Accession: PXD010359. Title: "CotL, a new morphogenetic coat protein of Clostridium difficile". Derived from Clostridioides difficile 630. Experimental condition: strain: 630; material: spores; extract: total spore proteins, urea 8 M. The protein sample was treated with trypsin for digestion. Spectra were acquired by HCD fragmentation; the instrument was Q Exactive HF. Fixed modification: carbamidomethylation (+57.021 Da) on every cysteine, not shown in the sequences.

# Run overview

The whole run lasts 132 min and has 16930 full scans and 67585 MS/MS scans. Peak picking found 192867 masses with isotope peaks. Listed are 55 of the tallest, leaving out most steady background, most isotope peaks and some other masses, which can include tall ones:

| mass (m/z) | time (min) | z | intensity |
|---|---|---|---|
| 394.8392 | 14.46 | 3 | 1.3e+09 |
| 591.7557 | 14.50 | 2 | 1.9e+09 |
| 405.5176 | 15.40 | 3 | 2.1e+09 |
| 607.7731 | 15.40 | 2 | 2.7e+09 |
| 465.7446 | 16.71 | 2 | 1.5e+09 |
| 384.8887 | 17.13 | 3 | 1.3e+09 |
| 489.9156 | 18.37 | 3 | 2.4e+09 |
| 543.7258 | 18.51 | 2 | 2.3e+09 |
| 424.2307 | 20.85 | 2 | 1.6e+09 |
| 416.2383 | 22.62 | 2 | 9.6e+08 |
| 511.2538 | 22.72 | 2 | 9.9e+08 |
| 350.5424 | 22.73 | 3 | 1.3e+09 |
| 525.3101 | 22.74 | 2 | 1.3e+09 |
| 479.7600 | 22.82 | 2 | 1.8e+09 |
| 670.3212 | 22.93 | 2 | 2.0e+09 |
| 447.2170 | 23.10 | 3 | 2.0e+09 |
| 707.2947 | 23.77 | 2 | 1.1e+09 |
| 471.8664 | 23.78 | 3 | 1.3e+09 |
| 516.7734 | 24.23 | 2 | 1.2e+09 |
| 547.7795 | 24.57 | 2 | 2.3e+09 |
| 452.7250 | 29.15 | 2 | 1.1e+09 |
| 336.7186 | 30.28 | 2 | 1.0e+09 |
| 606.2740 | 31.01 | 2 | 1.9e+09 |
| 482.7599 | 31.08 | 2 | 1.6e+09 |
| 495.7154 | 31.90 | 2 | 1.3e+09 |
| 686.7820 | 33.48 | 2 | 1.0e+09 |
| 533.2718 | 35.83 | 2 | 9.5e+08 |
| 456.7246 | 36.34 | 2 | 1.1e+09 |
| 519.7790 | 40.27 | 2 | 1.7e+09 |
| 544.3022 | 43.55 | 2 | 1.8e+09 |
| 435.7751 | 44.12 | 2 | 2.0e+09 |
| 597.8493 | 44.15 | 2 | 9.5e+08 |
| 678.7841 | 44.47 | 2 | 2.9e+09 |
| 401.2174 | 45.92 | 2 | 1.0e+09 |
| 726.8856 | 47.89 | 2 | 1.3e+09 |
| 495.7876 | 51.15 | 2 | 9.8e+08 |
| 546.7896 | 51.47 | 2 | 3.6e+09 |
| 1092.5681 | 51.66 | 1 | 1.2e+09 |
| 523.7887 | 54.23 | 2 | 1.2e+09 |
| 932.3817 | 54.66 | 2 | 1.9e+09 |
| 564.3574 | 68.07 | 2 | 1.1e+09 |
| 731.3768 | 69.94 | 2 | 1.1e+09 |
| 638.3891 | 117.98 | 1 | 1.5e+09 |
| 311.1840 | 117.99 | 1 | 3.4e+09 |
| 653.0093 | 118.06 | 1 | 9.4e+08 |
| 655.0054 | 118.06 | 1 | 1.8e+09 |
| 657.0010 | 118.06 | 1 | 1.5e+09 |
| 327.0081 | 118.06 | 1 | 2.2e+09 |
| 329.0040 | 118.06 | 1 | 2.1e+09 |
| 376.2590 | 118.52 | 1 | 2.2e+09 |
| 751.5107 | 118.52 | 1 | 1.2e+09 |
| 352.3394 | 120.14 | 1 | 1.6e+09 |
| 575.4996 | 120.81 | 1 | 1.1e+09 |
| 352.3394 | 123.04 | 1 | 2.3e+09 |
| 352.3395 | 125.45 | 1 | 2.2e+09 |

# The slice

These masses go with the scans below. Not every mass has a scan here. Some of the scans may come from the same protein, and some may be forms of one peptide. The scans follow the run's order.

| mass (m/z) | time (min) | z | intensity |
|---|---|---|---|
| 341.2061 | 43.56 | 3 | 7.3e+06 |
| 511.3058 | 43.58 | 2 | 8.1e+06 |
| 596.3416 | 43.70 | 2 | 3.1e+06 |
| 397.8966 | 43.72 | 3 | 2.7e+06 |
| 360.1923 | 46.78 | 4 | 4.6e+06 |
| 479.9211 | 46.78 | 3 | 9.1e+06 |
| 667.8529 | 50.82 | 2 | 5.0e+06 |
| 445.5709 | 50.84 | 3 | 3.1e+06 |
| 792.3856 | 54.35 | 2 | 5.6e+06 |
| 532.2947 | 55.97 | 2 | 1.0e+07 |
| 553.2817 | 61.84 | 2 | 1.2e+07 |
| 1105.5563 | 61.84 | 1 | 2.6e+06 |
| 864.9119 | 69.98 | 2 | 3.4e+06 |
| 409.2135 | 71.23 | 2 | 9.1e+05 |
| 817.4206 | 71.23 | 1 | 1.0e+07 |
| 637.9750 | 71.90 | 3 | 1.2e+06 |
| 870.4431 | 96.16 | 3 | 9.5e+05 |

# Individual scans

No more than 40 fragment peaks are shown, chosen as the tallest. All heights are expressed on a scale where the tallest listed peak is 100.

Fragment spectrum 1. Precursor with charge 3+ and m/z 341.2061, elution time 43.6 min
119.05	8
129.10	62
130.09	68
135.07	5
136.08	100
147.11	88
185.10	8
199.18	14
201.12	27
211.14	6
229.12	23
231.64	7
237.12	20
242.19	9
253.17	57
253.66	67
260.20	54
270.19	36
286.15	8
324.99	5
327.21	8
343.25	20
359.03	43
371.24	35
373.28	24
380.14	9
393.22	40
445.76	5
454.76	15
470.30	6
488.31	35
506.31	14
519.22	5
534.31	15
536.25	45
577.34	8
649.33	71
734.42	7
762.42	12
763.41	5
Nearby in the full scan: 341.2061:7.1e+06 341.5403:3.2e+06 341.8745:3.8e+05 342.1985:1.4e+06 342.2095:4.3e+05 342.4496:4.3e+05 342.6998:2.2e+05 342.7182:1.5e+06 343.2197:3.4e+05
Ranking:
1) IRTYDLLK, probability 0.99
From: Pyruvate carboxylase (pycA, Q18CA4)
Assigned peaks:
- 129.10: y1-H2O
- 130.09: y1-NH3
- 136.08: Imm-Y
- 147.11: y1
- 201.12: internal-DL-CO
- 229.12: internal-DL
- 242.19: y2-H2O
- 253.17: b2-NH3
- 260.20: y2
- 270.19: b2
- 343.25: a3
- 371.24: b3
- 373.28: y3
- 380.14: internal-TYD
- 445.76: y7-H2O^2
- 454.76: y7^2
- 470.30: y4-H2O
- 488.31: y4
- 506.31: a4
- 534.31: b4
- 536.25: internal-RTYD
- 649.33: b5
- 734.42: a6
- 762.42: b6

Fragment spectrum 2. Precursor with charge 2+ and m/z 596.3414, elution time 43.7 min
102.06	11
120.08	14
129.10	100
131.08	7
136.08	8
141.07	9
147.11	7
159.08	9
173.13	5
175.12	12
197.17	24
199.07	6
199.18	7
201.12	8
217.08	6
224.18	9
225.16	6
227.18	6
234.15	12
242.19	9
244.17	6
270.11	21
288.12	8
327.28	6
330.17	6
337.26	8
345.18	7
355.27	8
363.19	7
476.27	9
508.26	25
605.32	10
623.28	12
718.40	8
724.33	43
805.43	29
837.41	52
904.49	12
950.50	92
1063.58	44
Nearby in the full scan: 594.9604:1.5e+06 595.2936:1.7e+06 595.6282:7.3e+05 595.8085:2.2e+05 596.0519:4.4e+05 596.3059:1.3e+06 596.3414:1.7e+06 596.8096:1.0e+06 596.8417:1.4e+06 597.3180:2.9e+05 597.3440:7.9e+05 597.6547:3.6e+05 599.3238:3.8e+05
Ranking:
1) KLLLTDTTMR, probability 0.99
From: Pyruvate carboxylase (pycA, Q18CA4)
Assigned peaks:
- 175.12: y1
- 199.07: internal-TD-H2O
- 199.18: internal-LL-CO
- 217.08: internal-TD
- 224.18: b2-H2O
- 225.16: b2-NH3
- 227.18: internal-LL
- 242.19: b2
- 327.28: a3
- 330.17: internal-LTD
- 337.26: b3-H2O
- 355.27: b3
- 508.26: y4
- 623.28: y5
- 724.33: y6
- 837.41: y7
- 950.50: y8
- 1063.58: y9
Apparently also in the isolation window: ASEVSIEIESK (2+), giving y1 147.11, b2 159.08, y2 234.15, b3 288.12, y3 363.19, y4 476.27, y5 605.32, y6 718.40, y7 805.43, y8 904.49

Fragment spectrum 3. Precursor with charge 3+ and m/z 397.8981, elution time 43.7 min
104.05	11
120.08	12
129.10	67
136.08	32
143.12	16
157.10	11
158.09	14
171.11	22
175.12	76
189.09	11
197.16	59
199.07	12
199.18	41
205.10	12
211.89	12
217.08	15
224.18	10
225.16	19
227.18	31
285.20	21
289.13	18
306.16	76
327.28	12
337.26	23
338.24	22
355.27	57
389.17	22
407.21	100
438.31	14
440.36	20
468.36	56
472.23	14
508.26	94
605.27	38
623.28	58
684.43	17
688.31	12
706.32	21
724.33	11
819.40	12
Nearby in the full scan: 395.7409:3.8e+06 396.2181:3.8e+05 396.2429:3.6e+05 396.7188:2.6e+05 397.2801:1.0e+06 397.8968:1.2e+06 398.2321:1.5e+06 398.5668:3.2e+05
The same neutral mass as scan 2, in a different charge state and at about the same time. Recurring here: scan 2's b3, y1, y4, y5 and y6.
Ranking:
1) KLLLTDTTMR, probability 0.99
From: Pyruvate carboxylase (pycA, Q18CA4)
Assigned peaks:
- 104.05: Imm-M
- 158.09: y1-NH3
- 175.12: y1
- 189.09: internal-TD-CO
- 199.07: internal-TD-H2O
- 199.18: internal-LL-CO
- 217.08: internal-TD
- 224.18: b2-H2O
- 225.16: b2-NH3
- 227.18: internal-LL
- 289.13: y2-NH3
- 306.16: y2
- 327.28: a3
- 337.26: b3-H2O
- 338.24: b3-NH3
- 355.27: b3
- 407.21: y3
- 440.36: a4
- 468.36: b4
- 508.26: y4
- 605.27: y5-H2O
- 623.28: y5
- 684.43: b6
- 706.32: y6-H2O
- 724.33: y6
- 819.40: y7-H2O

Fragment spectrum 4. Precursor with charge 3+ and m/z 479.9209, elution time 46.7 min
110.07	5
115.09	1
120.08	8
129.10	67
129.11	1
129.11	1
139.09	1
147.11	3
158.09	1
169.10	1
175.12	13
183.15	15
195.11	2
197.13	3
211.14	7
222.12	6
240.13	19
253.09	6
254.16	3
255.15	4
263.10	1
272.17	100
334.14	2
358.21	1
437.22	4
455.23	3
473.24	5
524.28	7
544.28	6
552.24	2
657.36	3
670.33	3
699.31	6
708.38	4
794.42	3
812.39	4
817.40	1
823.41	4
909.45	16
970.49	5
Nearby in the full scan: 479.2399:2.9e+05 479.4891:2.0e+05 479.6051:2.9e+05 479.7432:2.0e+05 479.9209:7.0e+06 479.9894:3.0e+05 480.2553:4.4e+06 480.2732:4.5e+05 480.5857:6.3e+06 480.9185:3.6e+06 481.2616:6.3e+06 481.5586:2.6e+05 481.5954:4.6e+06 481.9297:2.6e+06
Ranking:
1) EKPLFDALHDPR, probability 0.90
From: Pyruvate carboxylase (pycA, Q18CA4)
Assigned peaks:
- 110.07: Imm-H
- 120.08: Imm-F
- 129.11: Imm-R
- 158.09: y1-NH3
- 169.10: b3-H2O^2
- 175.12: y1
- 183.15: internal-PL-CO
- 211.14: internal-PL
- 240.13: b2-H2O
- 253.09: internal-HD
- 254.16: y2-H2O
- 255.15: y2-NH3
- 263.10: internal-FD
- 272.17: y2
- 334.14: internal-FDA
- 358.21: internal-PLF
- 437.22: internal-DALH
- 473.24: internal-PLFD
- 544.28: internal-PLFDA
- 657.36: internal-PLFDAL
- 708.38: y6
- 823.41: y7

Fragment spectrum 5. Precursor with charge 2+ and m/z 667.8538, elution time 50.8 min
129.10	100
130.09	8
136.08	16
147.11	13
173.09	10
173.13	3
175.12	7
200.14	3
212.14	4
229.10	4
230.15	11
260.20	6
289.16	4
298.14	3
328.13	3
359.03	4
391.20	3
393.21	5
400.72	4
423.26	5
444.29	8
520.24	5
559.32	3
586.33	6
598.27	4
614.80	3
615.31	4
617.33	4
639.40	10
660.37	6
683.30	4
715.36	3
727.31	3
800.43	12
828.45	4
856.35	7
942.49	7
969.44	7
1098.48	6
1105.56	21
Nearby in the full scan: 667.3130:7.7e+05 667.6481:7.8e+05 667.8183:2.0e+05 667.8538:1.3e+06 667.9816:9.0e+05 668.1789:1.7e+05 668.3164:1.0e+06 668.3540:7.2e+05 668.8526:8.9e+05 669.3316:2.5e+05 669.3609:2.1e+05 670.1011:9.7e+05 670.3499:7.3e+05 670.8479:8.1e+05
Ranking:
1) TKYNLEYYIK, probability 0.99
From: Pyruvate carboxylase (pycA, Q18CA4)
Assigned peaks:
- 129.10: y1-H2O
- 130.09: y1-NH3
- 136.08: Imm-Y
- 147.11: y1
- 212.14: b2-H2O
- 230.15: b2
- 260.20: y2
- 391.20: internal-YNL
- 393.21: b3
- 423.26: y3
- 520.24: internal-YNLE
- 586.33: y4
- 617.33: y9^2
- 715.36: y5
- 828.45: y6
- 942.49: y7
- 1105.56: y8

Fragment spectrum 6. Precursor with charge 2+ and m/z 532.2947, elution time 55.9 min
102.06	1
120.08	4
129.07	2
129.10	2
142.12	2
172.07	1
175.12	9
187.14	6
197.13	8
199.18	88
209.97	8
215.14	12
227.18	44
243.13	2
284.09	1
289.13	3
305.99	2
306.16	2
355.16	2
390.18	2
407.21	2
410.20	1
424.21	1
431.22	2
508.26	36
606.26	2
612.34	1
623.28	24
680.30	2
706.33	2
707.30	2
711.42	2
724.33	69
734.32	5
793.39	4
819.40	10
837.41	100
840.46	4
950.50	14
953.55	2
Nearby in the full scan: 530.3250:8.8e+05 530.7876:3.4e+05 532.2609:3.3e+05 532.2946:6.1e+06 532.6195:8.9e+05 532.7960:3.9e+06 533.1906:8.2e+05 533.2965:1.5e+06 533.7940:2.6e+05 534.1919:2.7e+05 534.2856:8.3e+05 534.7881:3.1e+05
Relative to scan 2, the neutral mass is about 128.09 Da lighter. Recurring here: scan 2's y1, y4, y5, y6, y7 and y8. Moved by the same mass: scan 2's b3 to 227.18 (b2 here).
Ranking:
1) LLLTDTTMR, probability 0.99
From: Pyruvate carboxylase (pycA, Q18CA4)
Assigned peaks:
- 175.12: y1
- 187.14: internal-LT-CO
- 197.13: internal-LT-H2O
- 199.18: a2
- 215.14: internal-LT
- 227.18: b2
- 289.13: y2-NH3
- 306.16: y2
- 390.18: y3-NH3
- 407.21: y3
- 410.20: y7-H2O^2
- 431.22: internal-LTDT
- 508.26: y4
- 606.26: y5-NH3
- 623.28: y5
- 706.33: y6-H2O
- 707.30: y6-NH3
- 724.33: y6
- 819.40: y7-H2O
- 837.41: y7
- 950.50: y8
Apparently also in the isolation window: EIGNEVLEVHNLTK (3+), giving b2 243.13, y5 612.34, y6 711.42, y7 840.46, y8 953.55

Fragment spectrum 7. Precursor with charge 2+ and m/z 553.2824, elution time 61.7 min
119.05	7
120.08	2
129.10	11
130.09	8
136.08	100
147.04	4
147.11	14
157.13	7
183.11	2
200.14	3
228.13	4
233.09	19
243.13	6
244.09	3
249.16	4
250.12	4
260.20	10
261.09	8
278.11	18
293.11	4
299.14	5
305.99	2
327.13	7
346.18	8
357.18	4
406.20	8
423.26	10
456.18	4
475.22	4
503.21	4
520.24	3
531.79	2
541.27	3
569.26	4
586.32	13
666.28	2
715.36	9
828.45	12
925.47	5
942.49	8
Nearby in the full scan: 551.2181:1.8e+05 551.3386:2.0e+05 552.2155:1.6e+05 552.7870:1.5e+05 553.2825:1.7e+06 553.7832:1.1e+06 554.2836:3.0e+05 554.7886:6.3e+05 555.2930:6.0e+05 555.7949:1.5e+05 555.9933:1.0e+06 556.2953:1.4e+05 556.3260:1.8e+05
Relative to scan 5, the neutral mass is about 229.14 Da lighter. Recurring here: that scan's y1, y2, y3, y4, y5, y6 and y7.
Ranking:
1) YNLEYYIK, probability 0.99
From: Pyruvate carboxylase (pycA, Q18CA4)
Assigned peaks:
- 129.10: y1-H2O
- 130.09: y1-NH3
- 136.08: Imm-Y
- 147.11: y1
- 200.14: internal-NL-CO
- 228.13: internal-NL
- 243.13: internal-LE
- 250.12: a2
- 260.20: y2
- 261.09: b2-NH3
- 278.11: b2
- 293.11: internal-EY
- 299.14: internal-YY-CO
- 327.13: internal-YY
- 357.18: internal-NLE
- 406.20: internal-LEY
- 423.26: y3
- 456.18: internal-EYY
- 503.21: b4-NH3
- 520.24: b4
- 569.26: internal-LEYY
- 586.32: y4
- 666.28: b5-NH3
- 715.36: y5
- 828.45: y6
- 925.47: y7-NH3
- 942.49: y7

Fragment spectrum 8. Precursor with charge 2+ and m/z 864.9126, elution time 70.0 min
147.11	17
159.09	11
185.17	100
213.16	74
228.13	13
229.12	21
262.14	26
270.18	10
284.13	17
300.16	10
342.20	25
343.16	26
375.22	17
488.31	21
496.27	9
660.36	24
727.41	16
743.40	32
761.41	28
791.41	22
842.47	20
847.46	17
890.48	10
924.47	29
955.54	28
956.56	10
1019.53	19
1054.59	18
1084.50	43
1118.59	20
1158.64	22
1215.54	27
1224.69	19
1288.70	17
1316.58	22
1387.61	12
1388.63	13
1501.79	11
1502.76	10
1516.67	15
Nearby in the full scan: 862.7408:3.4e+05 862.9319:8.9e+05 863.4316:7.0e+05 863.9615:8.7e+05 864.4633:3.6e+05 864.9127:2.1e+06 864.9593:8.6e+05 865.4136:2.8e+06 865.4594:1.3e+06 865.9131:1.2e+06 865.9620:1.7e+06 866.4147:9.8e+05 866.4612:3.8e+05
Ranking:
1) IVEATMCYTGDILDK, probability 0.99
From: Pyruvate carboxylase (pycA, Q18CA4)
Assigned peaks:
- 147.11: y1
- 185.17: a2
- 213.16: b2
- 262.14: y2
- 300.16: internal-VEA
- 342.20: b3
- 375.22: y3
- 488.31: y4
- 496.27: b5-H2O
- 660.36: y6
- 761.41: y7
- 924.47: y8
- 1084.50: y9
- 1215.54: y10
- 1316.58: y11
- 1387.61: y12
- 1516.67: y13
Apparently also in the isolation window: VENVGLVEVPM(+15.99)GTTLR (2+), giving b2 229.12, b3 343.16, y7 791.41, y8 890.48, y10 1118.59

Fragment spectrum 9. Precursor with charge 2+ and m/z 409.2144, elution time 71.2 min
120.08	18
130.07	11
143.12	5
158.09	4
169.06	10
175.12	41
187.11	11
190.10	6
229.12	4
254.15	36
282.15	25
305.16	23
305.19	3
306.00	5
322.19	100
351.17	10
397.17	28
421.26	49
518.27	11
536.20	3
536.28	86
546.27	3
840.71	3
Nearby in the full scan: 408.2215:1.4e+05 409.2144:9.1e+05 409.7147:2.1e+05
Ranking:
1) (-17.03)-QGIDVFR, probability 0.99
From: Pyruvate carboxylase (pycA, Q18CA4)
Assigned peaks:
- 120.08: Imm-F
- 158.09: y1-NH3
- 169.06: b2
- 175.12: y1
- 229.12: internal-ID
- 254.15: a3
- 282.15: b3
- 305.16: y2-NH3
- 322.19: y2
- 397.17: b4
- 421.26: y3
- 518.27: y4-H2O
- 536.28: y4

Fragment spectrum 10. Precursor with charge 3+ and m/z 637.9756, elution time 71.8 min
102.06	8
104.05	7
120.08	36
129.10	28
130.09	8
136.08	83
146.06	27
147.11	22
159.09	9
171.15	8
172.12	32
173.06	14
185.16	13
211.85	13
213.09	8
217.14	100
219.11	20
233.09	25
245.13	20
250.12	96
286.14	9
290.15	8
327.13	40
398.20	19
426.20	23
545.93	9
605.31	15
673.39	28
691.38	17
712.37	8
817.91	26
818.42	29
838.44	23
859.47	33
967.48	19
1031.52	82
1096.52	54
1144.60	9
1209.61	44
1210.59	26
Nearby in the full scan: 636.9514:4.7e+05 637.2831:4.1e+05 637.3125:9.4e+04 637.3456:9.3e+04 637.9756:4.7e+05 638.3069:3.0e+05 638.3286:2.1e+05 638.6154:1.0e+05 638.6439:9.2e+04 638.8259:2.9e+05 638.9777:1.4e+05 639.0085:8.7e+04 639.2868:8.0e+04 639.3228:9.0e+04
Ranking:
1) NYPDNVIEEFTKESAR, probability 0.90
From: Pyruvate carboxylase (pycA, Q18CA4)
Assigned peaks:
- 102.06: Imm-E
- 120.08: Imm-F
- 136.08: Imm-Y
- 250.12: a2
- 327.13: internal-PDN
- 426.20: internal-PDNV
- 605.31: y10^2
- 691.38: y6
- 817.91: y14^2
- 838.44: y7
- 967.48: y8
- 1096.52: y9
- 1209.61: y10

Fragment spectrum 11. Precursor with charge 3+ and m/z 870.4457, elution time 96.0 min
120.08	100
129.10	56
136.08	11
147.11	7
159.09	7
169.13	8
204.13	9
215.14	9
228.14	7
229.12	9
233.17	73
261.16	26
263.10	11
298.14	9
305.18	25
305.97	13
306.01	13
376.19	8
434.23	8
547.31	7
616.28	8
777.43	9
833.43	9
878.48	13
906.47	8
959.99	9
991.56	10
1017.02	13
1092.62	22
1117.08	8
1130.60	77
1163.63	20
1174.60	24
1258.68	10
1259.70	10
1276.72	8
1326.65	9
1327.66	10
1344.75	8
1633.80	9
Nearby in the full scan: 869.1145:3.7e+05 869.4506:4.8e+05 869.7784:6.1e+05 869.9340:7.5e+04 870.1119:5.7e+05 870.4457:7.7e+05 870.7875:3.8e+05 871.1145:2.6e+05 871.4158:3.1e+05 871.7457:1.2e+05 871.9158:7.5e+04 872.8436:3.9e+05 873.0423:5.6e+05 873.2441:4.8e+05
Ranking:
1) IFDSLNWVEN(+0.98)MKPSINTALETGK via the M+1 peak, probability 0.60
2) IFDSLNWVENMKPSINTALETGK via the M+2 peak, probability 0.25
3) another sequence or form, probability 0.15
Deamidation and a 13C precursor both add about 1 Da.
From: Pyruvate carboxylase (pycA, Q18CA4)
Assigned peaks (first sequence):
- 120.08: Imm-F
- 129.10: y1-H2O
- 147.11: y1
- 159.09: Imm-W
- 204.13: y2
- 228.14: internal-LN
- 229.12: internal-VE
- 233.17: a2
- 261.16: b2
- 263.10: internal-FD
- 305.18: y3
- 376.19: b3
- 434.23: y4
- 547.31: y5
- 833.43: y8
- 959.99: y17^2
- 1017.02: y18^2
- 1117.08: y20^2
- 1130.60: y11
- 1258.68: y12
- 1633.80: y15

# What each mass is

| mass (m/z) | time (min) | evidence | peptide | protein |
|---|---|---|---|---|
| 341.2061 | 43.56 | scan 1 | IRTYDLLK | pycA |
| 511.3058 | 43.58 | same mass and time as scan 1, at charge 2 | IRTYDLLK | pycA |
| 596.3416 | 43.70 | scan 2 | KLLLTDTTMR | pycA |
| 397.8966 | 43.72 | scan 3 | KLLLTDTTMR | pycA |
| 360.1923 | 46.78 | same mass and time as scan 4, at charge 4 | EKPLFDALHDPR | pycA |
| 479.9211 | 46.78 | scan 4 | EKPLFDALHDPR | pycA |
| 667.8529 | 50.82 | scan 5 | TKYNLEYYIK | pycA |
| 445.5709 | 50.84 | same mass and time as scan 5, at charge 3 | TKYNLEYYIK | pycA |
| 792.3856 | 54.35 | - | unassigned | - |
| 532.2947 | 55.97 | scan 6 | LLLTDTTMR | pycA |
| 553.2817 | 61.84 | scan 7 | YNLEYYIK | pycA |
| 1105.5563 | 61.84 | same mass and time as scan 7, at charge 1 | YNLEYYIK | pycA |
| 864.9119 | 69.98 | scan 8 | IVEATMCYTGDILDK | pycA |
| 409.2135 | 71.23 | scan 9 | (-17.03)-QGIDVFR | pycA |
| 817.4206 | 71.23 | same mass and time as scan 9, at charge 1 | (-17.03)-QGIDVFR | pycA |
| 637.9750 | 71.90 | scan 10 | NYPDNVIEEFTKESAR | pycA |
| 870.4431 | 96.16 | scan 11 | IFDSLNWVEN(+0.98)MKPSINTALETGK via the M+1 peak (uncertain) | pycA |

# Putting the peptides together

- Scans 1, 2, 3, 4, 5, 6, 7, 8, 9, 10 and 11: 10 peptides of Pyruvate carboxylase (pycA, Q18CA4). These scans cover residues 487-498, 530-539, 550-557, 621-681 and 684-693 of its 1143 residues.